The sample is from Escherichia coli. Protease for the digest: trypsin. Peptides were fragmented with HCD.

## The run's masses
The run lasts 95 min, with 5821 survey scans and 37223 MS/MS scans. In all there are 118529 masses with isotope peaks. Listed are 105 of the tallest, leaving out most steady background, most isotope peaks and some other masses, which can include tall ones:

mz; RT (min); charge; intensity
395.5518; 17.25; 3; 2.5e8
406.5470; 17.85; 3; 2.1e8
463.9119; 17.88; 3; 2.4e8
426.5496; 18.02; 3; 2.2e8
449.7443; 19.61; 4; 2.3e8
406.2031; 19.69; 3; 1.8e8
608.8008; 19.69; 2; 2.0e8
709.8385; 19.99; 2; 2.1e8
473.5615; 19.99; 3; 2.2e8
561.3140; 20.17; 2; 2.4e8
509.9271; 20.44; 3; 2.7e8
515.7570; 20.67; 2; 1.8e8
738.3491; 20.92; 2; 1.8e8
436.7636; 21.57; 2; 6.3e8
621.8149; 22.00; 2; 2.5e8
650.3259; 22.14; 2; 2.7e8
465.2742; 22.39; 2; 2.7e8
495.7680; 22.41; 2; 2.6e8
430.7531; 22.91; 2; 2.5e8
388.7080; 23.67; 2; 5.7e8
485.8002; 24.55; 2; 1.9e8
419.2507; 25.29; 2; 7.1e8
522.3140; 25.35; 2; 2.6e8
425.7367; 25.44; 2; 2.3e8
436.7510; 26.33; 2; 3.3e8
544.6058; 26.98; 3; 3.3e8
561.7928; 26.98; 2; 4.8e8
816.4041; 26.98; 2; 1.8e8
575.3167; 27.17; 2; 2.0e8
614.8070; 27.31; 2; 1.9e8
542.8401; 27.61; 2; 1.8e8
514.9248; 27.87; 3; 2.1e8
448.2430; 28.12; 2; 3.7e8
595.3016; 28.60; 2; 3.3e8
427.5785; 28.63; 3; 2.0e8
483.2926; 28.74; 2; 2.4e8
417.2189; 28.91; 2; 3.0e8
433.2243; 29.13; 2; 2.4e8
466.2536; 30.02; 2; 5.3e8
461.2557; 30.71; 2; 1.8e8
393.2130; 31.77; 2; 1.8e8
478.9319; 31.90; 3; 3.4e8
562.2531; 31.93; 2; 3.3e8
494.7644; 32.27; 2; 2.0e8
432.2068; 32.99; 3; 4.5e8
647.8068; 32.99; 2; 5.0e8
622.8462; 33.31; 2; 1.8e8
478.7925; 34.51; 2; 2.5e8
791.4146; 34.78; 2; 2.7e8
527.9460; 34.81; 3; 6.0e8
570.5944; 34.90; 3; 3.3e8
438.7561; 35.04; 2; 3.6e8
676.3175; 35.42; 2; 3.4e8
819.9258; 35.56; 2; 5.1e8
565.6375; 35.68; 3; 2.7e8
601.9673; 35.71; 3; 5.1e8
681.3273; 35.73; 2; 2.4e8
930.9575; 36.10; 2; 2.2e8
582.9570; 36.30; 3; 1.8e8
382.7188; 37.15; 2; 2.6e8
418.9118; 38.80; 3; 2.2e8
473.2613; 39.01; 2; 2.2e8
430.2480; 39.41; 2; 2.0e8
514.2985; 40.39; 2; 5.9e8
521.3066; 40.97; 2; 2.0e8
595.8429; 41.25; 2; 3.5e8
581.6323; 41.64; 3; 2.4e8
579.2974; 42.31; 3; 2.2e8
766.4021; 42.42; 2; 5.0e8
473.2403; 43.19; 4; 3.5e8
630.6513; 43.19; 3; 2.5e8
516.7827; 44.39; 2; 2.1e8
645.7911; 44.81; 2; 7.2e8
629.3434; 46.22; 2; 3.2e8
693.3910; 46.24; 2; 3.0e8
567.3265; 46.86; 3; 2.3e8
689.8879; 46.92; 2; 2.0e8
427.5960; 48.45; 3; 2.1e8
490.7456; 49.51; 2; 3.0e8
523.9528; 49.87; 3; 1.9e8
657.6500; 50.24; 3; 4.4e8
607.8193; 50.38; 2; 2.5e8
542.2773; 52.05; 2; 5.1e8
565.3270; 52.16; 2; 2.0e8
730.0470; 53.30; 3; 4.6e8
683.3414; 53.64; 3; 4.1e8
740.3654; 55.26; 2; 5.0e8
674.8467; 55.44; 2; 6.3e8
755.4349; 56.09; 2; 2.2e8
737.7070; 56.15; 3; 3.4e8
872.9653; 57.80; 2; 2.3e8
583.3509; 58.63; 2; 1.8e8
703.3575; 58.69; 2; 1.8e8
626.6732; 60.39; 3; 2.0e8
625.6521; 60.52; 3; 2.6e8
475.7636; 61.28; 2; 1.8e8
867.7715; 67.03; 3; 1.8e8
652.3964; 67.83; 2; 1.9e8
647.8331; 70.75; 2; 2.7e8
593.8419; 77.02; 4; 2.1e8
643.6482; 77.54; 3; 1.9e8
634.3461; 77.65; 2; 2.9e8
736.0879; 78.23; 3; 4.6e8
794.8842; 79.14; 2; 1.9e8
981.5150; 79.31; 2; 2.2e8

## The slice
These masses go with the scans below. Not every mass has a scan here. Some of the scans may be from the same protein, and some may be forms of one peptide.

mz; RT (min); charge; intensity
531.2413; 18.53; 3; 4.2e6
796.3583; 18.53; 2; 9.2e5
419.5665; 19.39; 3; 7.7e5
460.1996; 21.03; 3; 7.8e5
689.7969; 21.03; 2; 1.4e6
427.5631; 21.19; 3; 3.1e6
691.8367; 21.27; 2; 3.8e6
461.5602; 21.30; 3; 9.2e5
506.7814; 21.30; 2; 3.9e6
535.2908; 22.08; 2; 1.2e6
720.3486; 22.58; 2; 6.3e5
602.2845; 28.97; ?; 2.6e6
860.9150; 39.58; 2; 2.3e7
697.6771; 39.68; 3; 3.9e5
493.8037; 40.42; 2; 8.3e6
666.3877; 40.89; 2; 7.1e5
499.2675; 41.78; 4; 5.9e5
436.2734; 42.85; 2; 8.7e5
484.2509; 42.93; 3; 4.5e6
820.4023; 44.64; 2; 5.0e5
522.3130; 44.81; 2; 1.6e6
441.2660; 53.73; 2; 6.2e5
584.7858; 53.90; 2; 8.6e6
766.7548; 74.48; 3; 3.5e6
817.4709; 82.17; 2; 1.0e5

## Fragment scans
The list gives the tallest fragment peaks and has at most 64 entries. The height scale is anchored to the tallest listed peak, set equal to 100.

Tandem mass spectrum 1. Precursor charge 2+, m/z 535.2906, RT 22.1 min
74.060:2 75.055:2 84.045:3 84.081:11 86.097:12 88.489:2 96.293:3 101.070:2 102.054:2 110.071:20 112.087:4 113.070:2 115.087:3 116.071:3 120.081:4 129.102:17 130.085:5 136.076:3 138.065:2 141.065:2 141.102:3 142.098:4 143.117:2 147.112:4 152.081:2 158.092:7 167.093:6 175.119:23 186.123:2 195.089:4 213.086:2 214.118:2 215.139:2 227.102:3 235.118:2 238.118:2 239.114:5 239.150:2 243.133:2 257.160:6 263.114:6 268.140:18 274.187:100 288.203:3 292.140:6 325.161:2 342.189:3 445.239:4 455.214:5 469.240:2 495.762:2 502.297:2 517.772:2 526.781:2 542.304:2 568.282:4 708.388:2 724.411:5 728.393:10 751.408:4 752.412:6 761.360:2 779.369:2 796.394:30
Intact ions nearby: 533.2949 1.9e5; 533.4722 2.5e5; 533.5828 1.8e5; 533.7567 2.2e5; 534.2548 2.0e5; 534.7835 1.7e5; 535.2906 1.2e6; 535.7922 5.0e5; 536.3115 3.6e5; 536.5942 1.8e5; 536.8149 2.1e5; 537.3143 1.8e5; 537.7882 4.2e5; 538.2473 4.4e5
Ions assigned: 175.119 y1, 274.187 y2, 502.297 y4, 728.393 y6, 342.189 b2, 568.282 b4, 796.394 b6, 257.160 y2-17, 325.161 b2-17, 779.369 b6-17, 158.092 a1, 526.781 prec-17^2, 215.139 internal EL-28, 227.102 internal PE, 243.133 internal EL, 455.214 internal PELD, 84.045 Imm-E-18, 86.097 Imm-L/I, 101.070 Imm-Q, 102.054 Imm-E, 112.087 Imm-R-17
Best hit: [Carbamidomethyl]-QRPELDVR, 0.50
From: CDP-diacylglycerol--serine O-phosphatidyltransferase PssA (pssA, P23830), if the peptide is right

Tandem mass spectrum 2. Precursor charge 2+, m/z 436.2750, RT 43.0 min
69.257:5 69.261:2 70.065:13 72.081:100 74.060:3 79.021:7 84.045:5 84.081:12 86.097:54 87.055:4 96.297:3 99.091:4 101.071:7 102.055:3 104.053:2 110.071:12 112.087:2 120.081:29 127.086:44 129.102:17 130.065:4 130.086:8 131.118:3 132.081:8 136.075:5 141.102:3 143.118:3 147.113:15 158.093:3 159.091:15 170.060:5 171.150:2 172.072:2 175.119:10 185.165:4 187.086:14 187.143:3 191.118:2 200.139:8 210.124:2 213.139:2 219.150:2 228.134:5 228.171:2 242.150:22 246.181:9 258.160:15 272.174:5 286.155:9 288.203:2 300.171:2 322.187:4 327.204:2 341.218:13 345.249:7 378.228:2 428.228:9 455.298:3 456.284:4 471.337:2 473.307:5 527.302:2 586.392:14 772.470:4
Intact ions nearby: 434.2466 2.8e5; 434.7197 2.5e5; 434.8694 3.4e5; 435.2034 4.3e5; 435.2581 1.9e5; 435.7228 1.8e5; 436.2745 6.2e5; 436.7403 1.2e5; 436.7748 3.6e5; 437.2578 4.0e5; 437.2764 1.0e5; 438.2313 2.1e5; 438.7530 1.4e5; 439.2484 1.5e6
Ions assigned: 147.113 y1, 246.181 y2, 345.249 y3, 473.307 y4, 586.392 y5, 772.470 y6, 286.155 b2, 527.302 b4, 129.102 y1-18, 130.086 y1-17, 228.171 y2-18, 455.298 y4-18, 456.284 y4-17, 378.228 y6-17^2, 258.160 a2, 200.139 internal QV-28, 228.134 internal QV, 242.150 internal IQ, 272.174 internal WI-28, 300.171 internal WI, 327.204 internal QVV, 341.218 internal IQV, 428.228 internal WIQ, 72.081 Imm-V, 84.045 Imm-Q-17, 84.081 Imm-K-17, 86.097 Imm-L/I, 101.071 Imm-Q, 159.091 Imm-W
Best hit: VWIQVVK, 0.99
From: Quercetin 2,3-dioxygenase (yhhW, P58116)

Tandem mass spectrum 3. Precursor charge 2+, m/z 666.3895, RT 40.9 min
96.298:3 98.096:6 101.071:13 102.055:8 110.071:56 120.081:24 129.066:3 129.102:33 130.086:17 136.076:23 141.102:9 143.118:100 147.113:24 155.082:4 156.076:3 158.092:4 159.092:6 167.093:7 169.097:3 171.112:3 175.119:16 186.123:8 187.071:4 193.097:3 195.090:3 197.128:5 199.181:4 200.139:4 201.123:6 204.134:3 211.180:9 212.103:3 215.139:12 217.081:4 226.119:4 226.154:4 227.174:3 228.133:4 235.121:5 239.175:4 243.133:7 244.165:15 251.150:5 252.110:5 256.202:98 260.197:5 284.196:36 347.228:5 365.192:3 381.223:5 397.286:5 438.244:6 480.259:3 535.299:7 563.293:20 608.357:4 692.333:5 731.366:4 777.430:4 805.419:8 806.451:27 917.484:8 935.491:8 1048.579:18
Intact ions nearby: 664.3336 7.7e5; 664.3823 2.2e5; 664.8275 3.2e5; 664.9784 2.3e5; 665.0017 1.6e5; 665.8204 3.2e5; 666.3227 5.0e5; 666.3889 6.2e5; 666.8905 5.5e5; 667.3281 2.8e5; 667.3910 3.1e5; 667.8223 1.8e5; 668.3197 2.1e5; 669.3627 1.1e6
Ions assigned: 147.113 y1, 244.165 y2, 381.223 y3, 438.244 y4, 608.357 y6, 806.451 y8, 935.491 y9, 1048.579 y10, 171.112 b1, 284.196 b2, 397.286 b3, 129.102 y1-18, 130.086 y1-17, 226.154 y2-18, 917.484 y9-18, 143.118 a1, 256.202 a2, 199.181 internal LI-28, 215.139 internal IE-28, 227.174 internal LI, 228.133 internal GLG, 235.121 internal HP, 243.133 internal IE, 365.192 internal GLGH, 563.293 internal PTGLGH, 102.055 Imm-E, 110.071 Imm-H
Best hit: [Carbamidomethyl]-LLIEPTGLGHPK, 0.85
From: Zinc chaperone YeiR (yeiR, P33030)

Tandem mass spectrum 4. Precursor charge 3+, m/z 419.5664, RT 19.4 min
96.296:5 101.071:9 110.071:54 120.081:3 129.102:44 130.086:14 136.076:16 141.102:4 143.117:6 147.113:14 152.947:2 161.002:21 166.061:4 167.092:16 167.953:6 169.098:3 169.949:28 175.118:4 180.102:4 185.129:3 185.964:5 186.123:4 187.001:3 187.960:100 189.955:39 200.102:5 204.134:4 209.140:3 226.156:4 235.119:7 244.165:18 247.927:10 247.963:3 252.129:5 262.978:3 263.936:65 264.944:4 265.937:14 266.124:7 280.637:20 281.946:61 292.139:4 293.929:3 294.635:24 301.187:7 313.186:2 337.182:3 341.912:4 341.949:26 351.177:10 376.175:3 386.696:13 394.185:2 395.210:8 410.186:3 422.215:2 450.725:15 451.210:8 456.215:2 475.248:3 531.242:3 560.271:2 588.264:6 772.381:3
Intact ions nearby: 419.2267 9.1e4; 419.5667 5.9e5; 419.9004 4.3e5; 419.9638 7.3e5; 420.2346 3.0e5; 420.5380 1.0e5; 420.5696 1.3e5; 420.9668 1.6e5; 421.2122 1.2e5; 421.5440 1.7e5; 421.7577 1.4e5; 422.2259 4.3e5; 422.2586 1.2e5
Ions assigned: 147.113 y1, 244.165 y2, 266.124 b2, 394.185 b3, 588.264 b4, 294.635 b4^2, 351.177 b5^2, 772.381 b6, 386.696 b6^2, 450.725 b7^2, 129.102 y1-18, 130.086 y1-17, 226.156 y2-18, 376.175 b3-18, 560.271 a4, 313.186 internal LAQ, 101.071 Imm-Q, 110.071 Imm-H
Best hit: HQQH[Carbamidomethyl]LAQLPK, 0.75
From: CDP-diacylglycerol--serine O-phosphatidyltransferase PssA (pssA, P23830), if the peptide is right

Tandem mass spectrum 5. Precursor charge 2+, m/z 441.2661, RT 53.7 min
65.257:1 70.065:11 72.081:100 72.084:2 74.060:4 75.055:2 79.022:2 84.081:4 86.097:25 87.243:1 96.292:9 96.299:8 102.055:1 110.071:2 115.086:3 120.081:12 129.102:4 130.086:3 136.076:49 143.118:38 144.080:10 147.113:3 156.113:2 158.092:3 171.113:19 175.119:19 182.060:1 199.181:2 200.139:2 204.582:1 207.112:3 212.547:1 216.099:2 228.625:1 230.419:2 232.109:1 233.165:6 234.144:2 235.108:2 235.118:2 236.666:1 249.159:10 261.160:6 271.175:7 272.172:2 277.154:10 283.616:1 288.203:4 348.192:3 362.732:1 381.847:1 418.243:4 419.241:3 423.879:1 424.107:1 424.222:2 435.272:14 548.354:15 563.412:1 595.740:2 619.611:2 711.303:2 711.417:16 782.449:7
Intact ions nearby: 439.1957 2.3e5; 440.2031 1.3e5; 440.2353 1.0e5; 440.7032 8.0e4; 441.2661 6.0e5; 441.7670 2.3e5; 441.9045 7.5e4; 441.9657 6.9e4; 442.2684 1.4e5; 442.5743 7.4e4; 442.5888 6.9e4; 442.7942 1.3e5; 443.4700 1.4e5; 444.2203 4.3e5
Ions assigned: 175.119 y1, 288.203 y2, 435.272 y3, 548.354 y4, 711.417 y5, 782.449 y6, 171.113 b2, 158.092 y1-17, 271.175 y2-17, 418.243 y3-17, 143.118 a2, 207.112 internal AY-28, 233.165 internal LF-28, 235.108 internal AY, 249.159 internal YL-28, 261.160 internal LF, 277.154 internal YL, 348.192 internal AYL, 424.222 internal YLF, 72.081 Imm-V, 86.097 Imm-L/I, 120.081 Imm-F, 136.076 Imm-Y
Best hit: VAYLFLR, 0.99
From: Bifunctional glutamine synthetase adenylyltransferase/adenylyl-removing enzyme (glnE, Q8XBM3)

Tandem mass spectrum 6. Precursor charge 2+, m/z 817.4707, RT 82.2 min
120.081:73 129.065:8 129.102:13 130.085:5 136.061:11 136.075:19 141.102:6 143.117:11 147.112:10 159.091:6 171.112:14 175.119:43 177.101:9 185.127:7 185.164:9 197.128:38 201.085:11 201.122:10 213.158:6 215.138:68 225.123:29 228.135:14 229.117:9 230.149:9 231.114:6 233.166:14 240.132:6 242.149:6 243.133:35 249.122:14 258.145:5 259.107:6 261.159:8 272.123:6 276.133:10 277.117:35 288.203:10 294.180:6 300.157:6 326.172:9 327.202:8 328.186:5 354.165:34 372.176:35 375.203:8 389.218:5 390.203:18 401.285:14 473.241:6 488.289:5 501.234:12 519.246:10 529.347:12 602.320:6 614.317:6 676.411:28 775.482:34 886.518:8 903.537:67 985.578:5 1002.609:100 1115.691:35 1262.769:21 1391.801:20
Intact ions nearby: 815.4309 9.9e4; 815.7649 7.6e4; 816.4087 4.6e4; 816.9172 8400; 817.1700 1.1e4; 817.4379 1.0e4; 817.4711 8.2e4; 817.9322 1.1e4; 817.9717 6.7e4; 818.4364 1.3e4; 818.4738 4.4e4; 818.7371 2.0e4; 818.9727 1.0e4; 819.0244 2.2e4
Ions assigned: 175.119 y1, 288.203 y2, 401.285 y3, 529.347 y4, 676.411 y5, 775.482 y6, 903.537 y7, 1002.609 y8, 1115.691 y9, 1262.769 y10, 1391.801 y11, 243.133 b2, 372.176 b3, 519.246 b4, 886.518 y7-17, 985.578 y8-17, 225.123 b2-18, 354.165 b3-18, 501.234 b4-18, 614.317 b5-18, 215.138 a2, 185.164 internal IV-28, 213.158 internal IV, 228.135 internal VQ, 233.166 internal FI-28, 242.149 internal QL, 249.122 internal EF-28, 259.107 internal EF-18, 261.159 internal FI, 276.133 internal FQ, 277.117 internal EF, 327.202 internal VQV, 375.203 internal QVF, 389.218 internal FQL, 390.203 internal IEF, 488.289 internal FIVQ, 120.081 Imm-F
Best hit: EIEFIVQVFQLIR, 0.99
From: Bifunctional glutamine synthetase adenylyltransferase/adenylyl-removing enzyme (glnE, Q8XBM3)

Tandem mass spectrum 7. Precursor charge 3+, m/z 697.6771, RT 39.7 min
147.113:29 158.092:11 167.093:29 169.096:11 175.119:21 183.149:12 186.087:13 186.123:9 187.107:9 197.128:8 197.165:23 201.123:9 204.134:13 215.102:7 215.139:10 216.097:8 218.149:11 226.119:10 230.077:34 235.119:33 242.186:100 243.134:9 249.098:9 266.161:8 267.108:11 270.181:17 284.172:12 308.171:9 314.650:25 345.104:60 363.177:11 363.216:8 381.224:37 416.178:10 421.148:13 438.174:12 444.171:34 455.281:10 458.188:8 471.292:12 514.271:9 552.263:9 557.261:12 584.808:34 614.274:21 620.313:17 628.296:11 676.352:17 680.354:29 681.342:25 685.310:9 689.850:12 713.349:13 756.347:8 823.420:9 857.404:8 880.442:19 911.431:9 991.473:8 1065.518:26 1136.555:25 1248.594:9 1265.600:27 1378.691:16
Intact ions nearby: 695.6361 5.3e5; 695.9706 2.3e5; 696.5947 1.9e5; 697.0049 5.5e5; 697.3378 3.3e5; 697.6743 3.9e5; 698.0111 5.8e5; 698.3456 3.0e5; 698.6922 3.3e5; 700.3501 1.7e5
Ions assigned: 147.113 y1, 284.172 y2, 381.224 y3, 676.352 y6, 823.420 y7, 880.442 y8, 1065.518 y10, 1136.555 y11, 1265.600 y12, 1378.691 y13, 689.850 y13^2, 911.431 y17^2, 270.181 b2, 614.274 b5, 713.349 b6, 266.161 y2-18, 363.216 y3-18, 991.473 y9-17, 242.186 a2, 345.104 internal NDD, 444.171 internal NDDV, 458.188 internal INDD
Best hit: [Carbamidomethyl]-VINDDVIEAGQGFGTHPHK, 0.70
From: Quercetin 2,3-dioxygenase (yhhW, P58116), if the peptide is right

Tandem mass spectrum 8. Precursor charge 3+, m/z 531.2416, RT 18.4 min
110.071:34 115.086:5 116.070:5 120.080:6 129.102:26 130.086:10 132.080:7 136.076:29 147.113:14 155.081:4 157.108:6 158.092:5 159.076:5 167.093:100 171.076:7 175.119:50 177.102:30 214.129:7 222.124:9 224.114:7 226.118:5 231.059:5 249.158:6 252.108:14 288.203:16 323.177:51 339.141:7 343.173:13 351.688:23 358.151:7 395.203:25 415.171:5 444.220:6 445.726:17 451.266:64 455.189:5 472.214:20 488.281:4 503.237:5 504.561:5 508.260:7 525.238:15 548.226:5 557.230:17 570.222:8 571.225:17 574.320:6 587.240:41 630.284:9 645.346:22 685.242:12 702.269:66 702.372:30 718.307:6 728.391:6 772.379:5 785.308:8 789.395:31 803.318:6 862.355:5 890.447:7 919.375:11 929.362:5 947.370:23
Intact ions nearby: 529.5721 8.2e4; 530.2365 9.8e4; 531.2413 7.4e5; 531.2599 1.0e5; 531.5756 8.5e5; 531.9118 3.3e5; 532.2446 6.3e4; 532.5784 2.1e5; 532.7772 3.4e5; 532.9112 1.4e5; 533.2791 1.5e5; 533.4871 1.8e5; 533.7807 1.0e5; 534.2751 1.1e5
Ions assigned: 175.119 y1, 288.203 y2, 451.266 y3, 645.346 y4, 323.177 y4^2, 702.372 y5, 351.688 y5^2, 789.395 y6, 395.203 y6^2, 890.447 y7, 445.726 y7^2, 503.237 y8^2, 718.307 y12^2, 214.129 b2, 343.173 b3, 472.214 b4, 587.240 b5, 702.269 b6, 803.318 b7, 947.370 b9, 571.225 b10^2, 157.108 y1-18, 158.092 y1-17, 772.379 y6-17, 455.189 b4-17, 685.242 b6-17, 785.308 b7-18, 929.362 b9-18, 444.220 a4, 919.375 a9, 525.238 prec-18^3, 224.114 internal GH[Carbamidomethyl]-28, 231.059 internal DD, 252.108 internal GH[Carbamidomethyl], 339.141 internal SGH[Carbamidomethyl], 358.151 internal H[Carbamidomethyl]Y, 415.171 internal GH[Carbamidomethyl]Y, 110.071 Imm-H, 136.076 Imm-Y
Best hit: RGEEDDTSGH[Carbamidomethyl]YLR, 0.90
From: Molybdenum cofactor biosynthesis protein B (moaB, P0AF00)

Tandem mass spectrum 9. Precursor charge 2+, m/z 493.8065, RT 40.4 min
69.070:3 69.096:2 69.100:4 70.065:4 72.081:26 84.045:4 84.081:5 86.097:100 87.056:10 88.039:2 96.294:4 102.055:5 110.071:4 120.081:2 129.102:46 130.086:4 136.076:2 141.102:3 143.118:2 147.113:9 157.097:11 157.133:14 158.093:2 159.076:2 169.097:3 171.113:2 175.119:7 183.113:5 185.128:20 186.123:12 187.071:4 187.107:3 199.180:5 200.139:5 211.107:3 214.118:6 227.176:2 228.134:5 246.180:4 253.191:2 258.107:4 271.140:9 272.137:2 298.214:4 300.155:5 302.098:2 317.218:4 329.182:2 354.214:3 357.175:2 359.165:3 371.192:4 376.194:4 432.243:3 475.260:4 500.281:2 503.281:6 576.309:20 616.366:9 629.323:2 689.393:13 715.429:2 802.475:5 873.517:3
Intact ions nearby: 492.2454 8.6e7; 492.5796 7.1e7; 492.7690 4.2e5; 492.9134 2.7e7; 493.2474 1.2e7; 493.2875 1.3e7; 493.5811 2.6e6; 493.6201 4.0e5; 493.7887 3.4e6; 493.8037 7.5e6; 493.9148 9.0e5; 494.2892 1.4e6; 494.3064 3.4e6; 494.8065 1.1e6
Ions assigned: 175.119 y1, 376.194 y3, 475.260 y4, 576.309 y5, 689.393 y6, 802.475 y7, 873.517 y8, 185.128 b2, 298.214 b3, 158.093 y1-17, 272.137 y2-17, 359.165 y3-17, 157.133 a2, 169.097 internal VS-18, 187.107 internal VS, 199.180 internal IL-28, 227.176 internal IL, 72.081 Imm-V, 86.097 Imm-L/I, 87.056 Imm-N
Best hit: IAILTVSNR, 0.90
From: Molybdenum cofactor biosynthesis protein B (moaB, P0AF00)
Probable co-eluting peptide: GVNVLADAVK [z=2] - 147.113 y1, 157.097 b2, 246.180 y2, 271.140 b3, 317.218 y3, 432.243 y4, 503.281 y5, 616.366 y6

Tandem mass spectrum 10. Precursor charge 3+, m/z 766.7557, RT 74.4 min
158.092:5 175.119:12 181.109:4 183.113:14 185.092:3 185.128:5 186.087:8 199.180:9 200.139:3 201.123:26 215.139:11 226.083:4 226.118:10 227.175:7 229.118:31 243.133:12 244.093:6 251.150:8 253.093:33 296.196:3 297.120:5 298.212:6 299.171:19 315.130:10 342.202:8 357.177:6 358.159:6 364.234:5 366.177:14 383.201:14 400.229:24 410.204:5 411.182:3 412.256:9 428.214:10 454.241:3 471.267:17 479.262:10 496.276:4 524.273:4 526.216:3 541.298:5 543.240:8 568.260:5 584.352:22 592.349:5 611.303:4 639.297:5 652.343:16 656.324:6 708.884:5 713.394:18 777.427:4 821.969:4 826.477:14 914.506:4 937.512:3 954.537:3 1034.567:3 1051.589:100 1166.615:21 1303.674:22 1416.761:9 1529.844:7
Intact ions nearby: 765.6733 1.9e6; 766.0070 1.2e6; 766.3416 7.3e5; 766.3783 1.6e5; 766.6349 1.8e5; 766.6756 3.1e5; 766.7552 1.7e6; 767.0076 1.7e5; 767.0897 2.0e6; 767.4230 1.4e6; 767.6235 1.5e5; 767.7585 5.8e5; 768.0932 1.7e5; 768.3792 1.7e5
Ions assigned: 175.119 y1, 400.229 y3, 471.267 y4, 584.352 y5, 713.394 y6, 826.477 y7, 954.537 y8, 1051.589 y9, 1166.615 y10, 1303.674 y11, 652.343 y11^2, 1416.761 y12, 708.884 y12^2, 1529.844 y13, 821.969 y14^2, 229.118 b2, 342.202 b3, 656.324 b6, 158.092 y1-17, 383.201 y3-17, 454.241 y4-17, 937.512 y8-17, 1034.567 y9-17, 568.260 b5-17, 639.297 b6-17, 201.123 a2, 185.128 internal AI, 186.087 internal NA, 199.180 internal IL-28, 215.139 internal LE-28, 226.083 internal EN-18, 226.118 internal PQ, 227.175 internal IL, 243.133 internal LE, 244.093 internal EN, 251.150 internal IH, 253.093 internal HD, 297.120 internal ENA-18, 298.212 internal AIL, 299.171 internal NAI, 315.130 internal ENA, 357.177 internal LEN, 358.159 internal DLE, 364.234 internal LIH, 366.177 internal IHD, 412.256 internal NAIL, 428.214 internal LENA, 479.262 internal LIHD
Best hit: LDLENAILIHDPQLELAPQR, 0.99
From: CDP-diacylglycerol--serine O-phosphatidyltransferase PssA (pssA, P23830)

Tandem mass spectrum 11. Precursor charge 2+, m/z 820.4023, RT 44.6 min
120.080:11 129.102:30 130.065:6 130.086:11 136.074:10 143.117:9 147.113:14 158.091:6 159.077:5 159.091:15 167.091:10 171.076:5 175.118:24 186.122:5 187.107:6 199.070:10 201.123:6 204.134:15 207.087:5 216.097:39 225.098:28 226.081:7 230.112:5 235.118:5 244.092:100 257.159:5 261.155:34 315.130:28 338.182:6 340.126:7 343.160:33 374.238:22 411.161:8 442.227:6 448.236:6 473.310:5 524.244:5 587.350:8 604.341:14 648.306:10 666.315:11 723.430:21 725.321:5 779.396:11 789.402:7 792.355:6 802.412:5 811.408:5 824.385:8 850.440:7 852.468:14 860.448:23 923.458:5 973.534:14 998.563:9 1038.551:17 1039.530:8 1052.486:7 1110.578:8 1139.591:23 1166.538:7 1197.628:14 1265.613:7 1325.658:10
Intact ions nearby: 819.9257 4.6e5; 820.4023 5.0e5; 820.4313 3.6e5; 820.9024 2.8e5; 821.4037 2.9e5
Ions assigned: 175.118 y1, 723.430 y6, 852.468 y7, 1038.551 y8, 1139.591 y9, 1325.658 y10, 244.092 b2, 315.130 b3, 158.091 y1-17, 257.159 y2-17, 226.081 b2-18, 216.097 a2, 811.408 prec-18^2, 159.091 Imm-W
Best hit: NEAWTWEHQALVR, 0.99
From: Bifunctional glutamine synthetase adenylyltransferase/adenylyl-removing enzyme (glnE, Q8XBM3)

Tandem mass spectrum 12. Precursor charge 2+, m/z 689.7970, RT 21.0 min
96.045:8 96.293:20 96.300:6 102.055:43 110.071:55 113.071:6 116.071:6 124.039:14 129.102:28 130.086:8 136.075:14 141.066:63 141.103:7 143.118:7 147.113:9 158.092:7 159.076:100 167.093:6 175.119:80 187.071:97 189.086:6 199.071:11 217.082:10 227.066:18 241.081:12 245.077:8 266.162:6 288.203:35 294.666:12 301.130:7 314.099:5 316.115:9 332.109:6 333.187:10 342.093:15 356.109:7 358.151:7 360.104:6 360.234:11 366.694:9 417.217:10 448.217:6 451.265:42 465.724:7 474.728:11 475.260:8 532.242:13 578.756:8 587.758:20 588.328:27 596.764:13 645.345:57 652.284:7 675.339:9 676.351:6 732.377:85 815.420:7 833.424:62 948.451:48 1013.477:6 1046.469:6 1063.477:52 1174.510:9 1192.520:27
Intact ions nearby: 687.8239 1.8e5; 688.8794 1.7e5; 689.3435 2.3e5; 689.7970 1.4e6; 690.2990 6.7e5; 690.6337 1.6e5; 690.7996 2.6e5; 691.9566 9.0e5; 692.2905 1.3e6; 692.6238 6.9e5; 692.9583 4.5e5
Relative to scan 8, the neutral mass is about 213.12 Da lighter. Shared peaks include that scan's y1, y2 and y3.
Ions assigned: 175.119 y1, 288.203 y2, 451.265 y3, 588.328 y4, 645.345 y5, 732.377 y6, 366.694 y6^2, 833.424 y7, 417.217 y7^2, 948.451 y8, 474.728 y8^2, 1063.477 y9, 532.242 y9^2, 1192.520 y10, 596.764 y10^2, 187.071 b2, 316.115 b3, 158.092 y1-17, 815.420 y7-18, 465.724 y8-18^2, 1174.510 y10-18, 587.758 y10-18^2, 652.284 y11-18^2, 159.076 a2, 189.086 internal TS, 199.071 internal DT-18, 217.082 internal DT, 227.066 internal ED-18, 245.077 internal ED, 301.130 internal HY, 314.099 internal DDT-18, 332.109 internal DDT, 342.093 internal EDD-18, 358.151 internal GHY, 360.104 internal EDD, 102.055 Imm-E, 110.071 Imm-H, 136.075 Imm-Y
Best hit: GEEDDTSGHYLR, 0.99
From: Molybdenum cofactor biosynthesis protein B (moaB, P0AF00)

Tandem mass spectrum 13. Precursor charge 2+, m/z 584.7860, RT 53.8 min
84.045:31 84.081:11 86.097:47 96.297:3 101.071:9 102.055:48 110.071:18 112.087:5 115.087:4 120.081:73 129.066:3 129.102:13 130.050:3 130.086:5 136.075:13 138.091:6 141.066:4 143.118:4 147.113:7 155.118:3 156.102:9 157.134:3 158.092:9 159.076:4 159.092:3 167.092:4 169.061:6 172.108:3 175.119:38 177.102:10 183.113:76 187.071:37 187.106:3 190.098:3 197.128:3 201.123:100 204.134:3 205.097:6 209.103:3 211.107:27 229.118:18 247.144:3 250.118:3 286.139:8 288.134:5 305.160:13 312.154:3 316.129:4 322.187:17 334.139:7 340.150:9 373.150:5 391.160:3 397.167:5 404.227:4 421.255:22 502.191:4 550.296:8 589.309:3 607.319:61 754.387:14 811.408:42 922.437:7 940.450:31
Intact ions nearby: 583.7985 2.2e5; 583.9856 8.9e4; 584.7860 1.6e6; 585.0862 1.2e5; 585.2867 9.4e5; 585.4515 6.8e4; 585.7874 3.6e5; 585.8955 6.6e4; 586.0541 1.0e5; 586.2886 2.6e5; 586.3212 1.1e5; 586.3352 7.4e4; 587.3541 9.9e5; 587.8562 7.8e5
Ions assigned: 175.119 y1, 322.187 y2, 421.255 y3, 550.296 y4, 607.319 y5, 754.387 y6, 811.408 y7, 940.450 y8, 229.118 b2, 158.092 y1-17, 305.160 y2-17, 404.227 y3-17, 589.309 y5-18, 922.437 y8-18, 211.107 b2-18, 340.150 b3-18, 397.167 b4-18, 102.055 a1, 201.123 a2, 159.076 internal EG-28, 169.061 internal EG-18, 177.102 internal GF-28, 187.071 internal EG, 205.097 internal GF, 247.144 internal VF, 286.139 internal VEG, 316.129 internal EGF-18, 334.139 internal EGF, 391.160 internal EGFG, 84.045 Imm-E-18, 112.087 Imm-R-17, 120.081 Imm-F
Best hit: EVEGFGEVFR, 0.99
From: Molybdenum cofactor biosynthesis protein B (moaB, P0AF00)

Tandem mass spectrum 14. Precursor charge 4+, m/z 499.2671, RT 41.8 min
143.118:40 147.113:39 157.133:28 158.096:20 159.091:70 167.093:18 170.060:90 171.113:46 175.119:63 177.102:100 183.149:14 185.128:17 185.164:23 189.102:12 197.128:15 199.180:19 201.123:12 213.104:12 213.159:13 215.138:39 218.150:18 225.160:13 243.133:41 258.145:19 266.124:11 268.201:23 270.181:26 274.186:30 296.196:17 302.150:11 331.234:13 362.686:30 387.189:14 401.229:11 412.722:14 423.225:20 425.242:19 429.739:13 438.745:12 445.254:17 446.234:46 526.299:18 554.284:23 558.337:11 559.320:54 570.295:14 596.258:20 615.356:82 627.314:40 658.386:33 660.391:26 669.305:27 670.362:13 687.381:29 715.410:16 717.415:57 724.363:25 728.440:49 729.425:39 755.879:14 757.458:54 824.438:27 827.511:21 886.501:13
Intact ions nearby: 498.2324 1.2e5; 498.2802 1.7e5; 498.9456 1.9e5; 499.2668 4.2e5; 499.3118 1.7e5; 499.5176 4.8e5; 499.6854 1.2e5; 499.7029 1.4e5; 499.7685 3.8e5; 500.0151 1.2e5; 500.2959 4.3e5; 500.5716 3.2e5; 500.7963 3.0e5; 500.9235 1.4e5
Ions assigned: 175.119 y1, 446.234 y4, 559.320 y5, 687.381 y6, 824.438 y7, 412.722 y7^2, 423.225 y11^3, 755.879 y13^2, 670.362 y6-17, 159.091 Imm-W
Best hit: WALLKDEQSVHQIAAER, 0.90
From: Quercetin 2,3-dioxygenase (yhhW, P58116)

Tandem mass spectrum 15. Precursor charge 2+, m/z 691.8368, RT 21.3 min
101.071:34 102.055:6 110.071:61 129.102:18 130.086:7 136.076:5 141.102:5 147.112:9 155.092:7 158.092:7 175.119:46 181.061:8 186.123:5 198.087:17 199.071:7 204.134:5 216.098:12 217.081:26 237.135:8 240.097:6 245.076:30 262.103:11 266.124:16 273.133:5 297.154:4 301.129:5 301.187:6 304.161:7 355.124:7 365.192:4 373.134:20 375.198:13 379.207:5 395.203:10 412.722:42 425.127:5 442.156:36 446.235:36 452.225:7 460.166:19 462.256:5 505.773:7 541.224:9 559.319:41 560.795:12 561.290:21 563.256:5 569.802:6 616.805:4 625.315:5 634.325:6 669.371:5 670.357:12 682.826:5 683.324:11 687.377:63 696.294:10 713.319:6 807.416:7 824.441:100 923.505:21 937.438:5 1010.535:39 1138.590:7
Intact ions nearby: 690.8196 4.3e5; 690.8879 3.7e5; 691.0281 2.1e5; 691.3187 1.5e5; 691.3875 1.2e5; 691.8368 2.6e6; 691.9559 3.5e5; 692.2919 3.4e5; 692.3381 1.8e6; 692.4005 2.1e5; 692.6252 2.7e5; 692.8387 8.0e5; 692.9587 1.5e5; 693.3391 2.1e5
Against scan 14, the neutral mass is about 611.38 Da lighter. Shared peaks include that scan's y1, y4, y5, y6, y7 and y7^2.
Ions assigned: 175.119 y1, 304.161 y2, 375.198 y3, 446.235 y4, 559.319 y5, 687.377 y6, 824.441 y7, 412.722 y7^2, 923.505 y8, 462.256 y8^2, 1010.535 y9, 505.773 y9^2, 1138.590 y10, 569.802 y10^2, 634.325 y11^2, 245.076 b2, 373.134 b3, 460.166 b4, 696.294 b6, 937.438 b8, 158.092 y1-17, 669.371 y6-18, 670.357 y6-17, 807.416 y7-17, 560.795 y10-18^2, 561.290 y10-17^2, 625.315 y11-18^2, 355.124 b3-18, 442.156 b4-18, 541.224 b5-18, 217.081 a2, 682.826 prec-18^2, 683.324 prec-17^2, 198.087 internal QS-18, 216.098 internal QS, 237.135 internal VH, 266.124 internal HQ, 365.192 internal VHQ, 379.207 internal HQI, 452.225 internal QSVH, 101.071 Imm-Q, 102.055 Imm-E, 110.071 Imm-H
Best hit: DEQSVHQIAAER, 0.99
From: Quercetin 2,3-dioxygenase (yhhW, P58116)

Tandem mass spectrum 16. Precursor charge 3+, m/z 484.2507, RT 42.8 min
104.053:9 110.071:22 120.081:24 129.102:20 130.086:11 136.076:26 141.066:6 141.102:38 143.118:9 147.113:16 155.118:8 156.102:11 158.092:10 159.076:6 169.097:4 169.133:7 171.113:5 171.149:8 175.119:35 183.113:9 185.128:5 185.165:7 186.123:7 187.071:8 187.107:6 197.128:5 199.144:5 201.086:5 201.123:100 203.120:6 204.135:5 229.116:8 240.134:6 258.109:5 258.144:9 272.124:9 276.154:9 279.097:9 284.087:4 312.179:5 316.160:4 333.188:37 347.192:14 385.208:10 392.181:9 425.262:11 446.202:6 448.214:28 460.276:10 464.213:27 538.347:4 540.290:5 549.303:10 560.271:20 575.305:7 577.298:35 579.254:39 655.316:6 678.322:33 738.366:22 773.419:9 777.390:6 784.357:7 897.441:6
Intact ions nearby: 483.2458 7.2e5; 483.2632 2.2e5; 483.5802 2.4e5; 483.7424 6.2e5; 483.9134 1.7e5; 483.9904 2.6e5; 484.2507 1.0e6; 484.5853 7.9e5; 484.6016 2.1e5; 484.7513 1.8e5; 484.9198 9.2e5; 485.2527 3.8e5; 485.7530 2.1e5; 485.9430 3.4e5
Ions assigned: no ion series assigned
Best hit: unknown

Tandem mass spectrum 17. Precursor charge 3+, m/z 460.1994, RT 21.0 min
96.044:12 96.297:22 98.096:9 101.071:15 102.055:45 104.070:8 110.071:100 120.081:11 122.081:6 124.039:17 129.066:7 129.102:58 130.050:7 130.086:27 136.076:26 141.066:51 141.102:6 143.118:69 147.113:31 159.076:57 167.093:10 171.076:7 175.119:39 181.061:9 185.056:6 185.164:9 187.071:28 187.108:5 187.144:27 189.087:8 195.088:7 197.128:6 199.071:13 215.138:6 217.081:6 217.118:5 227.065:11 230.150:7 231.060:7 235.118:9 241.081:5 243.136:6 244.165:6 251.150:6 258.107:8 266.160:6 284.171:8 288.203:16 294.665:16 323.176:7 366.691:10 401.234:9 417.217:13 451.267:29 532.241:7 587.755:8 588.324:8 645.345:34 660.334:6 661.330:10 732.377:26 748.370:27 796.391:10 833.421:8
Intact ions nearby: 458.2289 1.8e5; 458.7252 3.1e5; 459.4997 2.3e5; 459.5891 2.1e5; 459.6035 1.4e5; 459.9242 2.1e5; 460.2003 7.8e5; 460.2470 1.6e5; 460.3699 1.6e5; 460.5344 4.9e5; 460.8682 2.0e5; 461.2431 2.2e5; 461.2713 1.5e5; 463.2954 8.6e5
Same neutral mass as scan 12, in a different charge state and at about the same time. Recurring here: scan 12's y3, y4, y5, y6, y6^2, y7, y7^2 and y9^2.
Ions assigned: 175.119 y1, 288.203 y2, 451.267 y3, 588.324 y4, 294.665 y4^2, 645.345 y5, 323.176 y5^2, 732.377 y6, 366.691 y6^2, 833.421 y7, 417.217 y7^2, 532.241 y9^2, 187.071 b2, 587.755 y10-18^2, 159.076 a2, 102.055 Imm-E, 110.071 Imm-H, 136.076 Imm-Y
Best hit: GEEDDTSGHYLR, 0.99
From: Molybdenum cofactor biosynthesis protein B (moaB, P0AF00)

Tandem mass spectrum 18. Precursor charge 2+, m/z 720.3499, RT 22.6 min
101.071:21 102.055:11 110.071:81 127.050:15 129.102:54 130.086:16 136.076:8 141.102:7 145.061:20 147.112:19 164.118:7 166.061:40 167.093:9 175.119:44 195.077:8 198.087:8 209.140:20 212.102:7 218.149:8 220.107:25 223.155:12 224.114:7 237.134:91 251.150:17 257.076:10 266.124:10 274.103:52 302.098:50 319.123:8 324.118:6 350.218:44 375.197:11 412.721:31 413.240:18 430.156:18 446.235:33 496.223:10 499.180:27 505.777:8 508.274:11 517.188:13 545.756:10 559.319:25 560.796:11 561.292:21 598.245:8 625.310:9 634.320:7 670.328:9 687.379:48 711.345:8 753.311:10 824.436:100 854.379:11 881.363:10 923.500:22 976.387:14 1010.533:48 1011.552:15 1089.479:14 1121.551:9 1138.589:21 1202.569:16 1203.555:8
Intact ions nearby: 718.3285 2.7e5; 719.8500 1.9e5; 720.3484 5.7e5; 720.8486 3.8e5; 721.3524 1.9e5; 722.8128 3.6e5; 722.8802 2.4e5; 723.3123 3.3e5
Against scan 15, this peptide measures about 57.03 Da heavier. Shared peaks include that scan's y6, y7, y7^2, y8, y9, y9^2, y10 and y11^2. Shifted by that mass: that scan's b2 to 302.098, b3 to 430.156, b4 to 517.188, b6 to 753.311.
Ions assigned: 175.119 y1, 375.197 y3, 446.235 y4, 559.319 y5, 687.379 y6, 824.436 y7, 412.721 y7^2, 923.500 y8, 1010.533 y9, 505.777 y9^2, 1138.589 y10, 634.320 y11^2, 302.098 b2, 430.156 b3, 517.188 b4, 753.311 b6, 881.363 b7, 1121.551 y10-17, 560.796 y10-18^2, 561.292 y10-17^2, 625.310 y11-18^2, 499.180 b4-18, 598.245 b5-18, 145.061 a1, 274.103 a2, 711.345 prec-18^2, 209.140 internal VH-28, 237.134 internal VH, 266.124 internal HQ, 101.071 Imm-Q, 102.055 Imm-E, 110.071 Imm-H
Best hit: [Carbamidomethyl]-DEQSVHQIAAER, 0.85
From: Quercetin 2,3-dioxygenase (yhhW, P58116)

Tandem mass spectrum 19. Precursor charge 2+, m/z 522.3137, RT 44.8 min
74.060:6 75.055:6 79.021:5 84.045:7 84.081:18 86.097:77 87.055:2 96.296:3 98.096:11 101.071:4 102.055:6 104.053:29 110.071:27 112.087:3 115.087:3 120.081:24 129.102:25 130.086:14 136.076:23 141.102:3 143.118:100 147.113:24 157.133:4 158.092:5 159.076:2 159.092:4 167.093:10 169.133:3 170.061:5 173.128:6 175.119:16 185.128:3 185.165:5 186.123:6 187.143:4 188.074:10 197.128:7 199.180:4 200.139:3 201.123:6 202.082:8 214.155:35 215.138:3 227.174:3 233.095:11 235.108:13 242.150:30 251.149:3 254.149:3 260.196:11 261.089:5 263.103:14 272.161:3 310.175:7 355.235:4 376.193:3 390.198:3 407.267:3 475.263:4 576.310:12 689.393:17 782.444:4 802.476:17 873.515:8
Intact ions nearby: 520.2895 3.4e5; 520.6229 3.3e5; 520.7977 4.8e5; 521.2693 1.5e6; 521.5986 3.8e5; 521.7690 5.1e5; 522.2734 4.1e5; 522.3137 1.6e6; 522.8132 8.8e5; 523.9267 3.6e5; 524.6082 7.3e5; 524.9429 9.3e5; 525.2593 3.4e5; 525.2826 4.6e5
Compared with scan 9, the neutral mass is about 57.01 Da heavier. The peaks in common include that scan's y1, y3, y4, y5, y6, y7 and y8. Shifted by that mass: scan 9's b2 to 242.150, b3 to 355.235.
Ions assigned: 175.119 y1, 376.193 y3, 475.263 y4, 576.310 y5, 689.393 y6, 802.476 y7, 873.515 y8, 242.150 b2, 355.235 b3, 158.092 y1-17, 143.118 a1, 214.155 a2, 157.133 internal AI-28, 173.128 internal TV-28, 185.128 internal AI, 187.143 internal LT-28, 197.128 internal LT-18, 199.180 internal IL-28, 201.123 internal TV, 202.082 internal SN, 215.138 internal LT, 227.174 internal IL, 74.060 Imm-T, 86.097 Imm-L/I, 87.055 Imm-N, 112.087 Imm-R-17
Best hit: [Carbamidomethyl]-IAILTVSNR, 0.85
From: Molybdenum cofactor biosynthesis protein B (moaB, P0AF00)

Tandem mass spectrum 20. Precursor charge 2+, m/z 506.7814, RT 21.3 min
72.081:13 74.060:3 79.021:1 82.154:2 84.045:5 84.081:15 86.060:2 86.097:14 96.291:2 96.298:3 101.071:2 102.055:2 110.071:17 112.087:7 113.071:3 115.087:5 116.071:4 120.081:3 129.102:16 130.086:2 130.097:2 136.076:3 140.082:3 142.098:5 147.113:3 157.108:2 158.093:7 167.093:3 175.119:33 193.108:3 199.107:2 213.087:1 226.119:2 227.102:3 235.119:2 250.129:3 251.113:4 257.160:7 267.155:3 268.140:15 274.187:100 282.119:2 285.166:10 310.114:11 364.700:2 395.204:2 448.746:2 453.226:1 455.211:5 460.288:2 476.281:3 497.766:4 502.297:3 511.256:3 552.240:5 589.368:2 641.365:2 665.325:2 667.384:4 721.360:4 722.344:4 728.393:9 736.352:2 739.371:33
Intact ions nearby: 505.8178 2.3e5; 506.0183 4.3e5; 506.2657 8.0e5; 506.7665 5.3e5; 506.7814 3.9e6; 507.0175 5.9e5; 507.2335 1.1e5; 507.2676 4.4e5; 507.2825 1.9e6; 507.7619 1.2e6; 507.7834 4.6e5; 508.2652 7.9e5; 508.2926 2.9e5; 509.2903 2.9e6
Ions assigned: 175.119 y1, 274.187 y2, 502.297 y4, 728.393 y6, 364.700 y6^2, 285.166 b2, 511.256 b4, 739.371 b6, 157.108 y1-18, 158.093 y1-17, 257.160 y2-17, 267.155 b2-18, 268.140 b2-17, 721.360 b6-18, 722.344 b6-17, 101.071 a1, 199.107 internal PE-28, 227.102 internal PE, 455.211 internal PELD, 72.081 Imm-V, 84.045 Imm-E-18, 86.097 Imm-L/I, 102.055 Imm-E, 112.087 Imm-R-17
Best hit: QRPELDVR, 0.99
From: CDP-diacylglycerol--serine O-phosphatidyltransferase PssA (pssA, P23830)

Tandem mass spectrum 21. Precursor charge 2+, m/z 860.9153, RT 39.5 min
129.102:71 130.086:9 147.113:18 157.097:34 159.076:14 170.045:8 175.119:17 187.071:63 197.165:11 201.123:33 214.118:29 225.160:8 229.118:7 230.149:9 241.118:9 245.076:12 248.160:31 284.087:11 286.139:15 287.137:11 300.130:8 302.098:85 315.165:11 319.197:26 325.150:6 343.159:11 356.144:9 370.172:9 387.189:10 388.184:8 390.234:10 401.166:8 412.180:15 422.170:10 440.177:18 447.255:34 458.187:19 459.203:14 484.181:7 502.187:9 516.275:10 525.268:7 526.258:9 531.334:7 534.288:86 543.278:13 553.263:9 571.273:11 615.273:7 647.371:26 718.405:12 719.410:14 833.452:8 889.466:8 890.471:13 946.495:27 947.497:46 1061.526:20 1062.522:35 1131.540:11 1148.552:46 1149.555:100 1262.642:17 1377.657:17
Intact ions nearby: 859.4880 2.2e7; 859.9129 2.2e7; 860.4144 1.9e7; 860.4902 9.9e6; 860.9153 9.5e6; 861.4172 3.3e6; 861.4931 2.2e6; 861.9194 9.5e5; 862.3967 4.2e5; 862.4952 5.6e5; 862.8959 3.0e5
Ions assigned: no ion series assigned
Best hit: unidentified
Seems to contain ions of: GVGEDISDGGNAISGAATK [z=2] - 147.113 y1, 157.097 b2, 214.118 b3, 248.160 y2, 319.197 y3, 343.159 b4, 390.234 y4, 447.255 y5, 458.187 b5, 534.288 y6, 571.273 b6, 647.371 y7, 718.405 y8, 946.495 y11, 1061.526 y12, 1148.552 y13

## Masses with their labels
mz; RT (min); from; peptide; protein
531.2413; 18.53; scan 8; RGEEDDTSGH[Carbamidomethyl]YLR; moaB
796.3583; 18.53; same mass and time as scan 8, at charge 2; RGEEDDTSGH[Carbamidomethyl]YLR; moaB
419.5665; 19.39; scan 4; HQQH[Carbamidomethyl]LAQLPK (uncertain); pssA, if the peptide is right
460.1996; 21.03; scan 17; GEEDDTSGHYLR; moaB
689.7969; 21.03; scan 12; GEEDDTSGHYLR; moaB
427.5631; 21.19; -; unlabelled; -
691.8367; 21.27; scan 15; DEQSVHQIAAER; yhhW
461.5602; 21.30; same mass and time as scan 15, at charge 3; DEQSVHQIAAER; yhhW
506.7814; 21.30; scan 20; QRPELDVR; pssA
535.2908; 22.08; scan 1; [Carbamidomethyl]-QRPELDVR (uncertain); pssA, if the peptide is right
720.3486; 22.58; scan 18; [Carbamidomethyl]-DEQSVHQIAAER; yhhW
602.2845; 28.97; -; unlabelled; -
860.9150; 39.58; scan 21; unlabelled; -
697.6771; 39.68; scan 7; [Carbamidomethyl]-VINDDVIEAGQGFGTHPHK (uncertain); yhhW, if the peptide is right
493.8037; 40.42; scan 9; IAILTVSNR; moaB
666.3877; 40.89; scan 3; [Carbamidomethyl]-LLIEPTGLGHPK; yeiR
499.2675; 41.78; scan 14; WALLKDEQSVHQIAAER; yhhW
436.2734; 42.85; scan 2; VWIQVVK; yhhW
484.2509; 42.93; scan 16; unlabelled; -
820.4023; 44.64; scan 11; NEAWTWEHQALVR; glnE
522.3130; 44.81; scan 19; [Carbamidomethyl]-IAILTVSNR; moaB
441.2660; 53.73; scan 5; VAYLFLR; glnE
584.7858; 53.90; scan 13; EVEGFGEVFR; moaB
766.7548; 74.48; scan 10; LDLENAILIHDPQLELAPQR; pssA
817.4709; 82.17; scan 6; EIEFIVQVFQLIR; glnE

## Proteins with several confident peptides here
- Scans 2, 14, 15 and 18: 3 peptides of Quercetin 2,3-dioxygenase (yhhW, P58116). These scans cover residues 165-181 and 183-189 of its 231 residues. Scan 7 may belong here too.
- Scans 5, 6 and 11: 3 peptides of Bifunctional glutamine synthetase adenylyltransferase/adenylyl-removing enzyme (glnE, Q8XBM3). These scans cover residues 325-337, 372-378 and 777-789 of its 946 residues.
- Scans 8, 9, 12, 13, 17 and 19: 4 peptides of Molybdenum cofactor biosynthesis protein B (moaB, P0AF00). These scans cover residues 13-34 and 98-107 of its 170 residues.
- Scans 10 and 20: 2 peptides of CDP-diacylglycerol--serine O-phosphatidyltransferase PssA (pssA, P23830). These scans cover residues 77-84 and 382-401 of its 451 residues. Scans 1 and 4 may belong here too.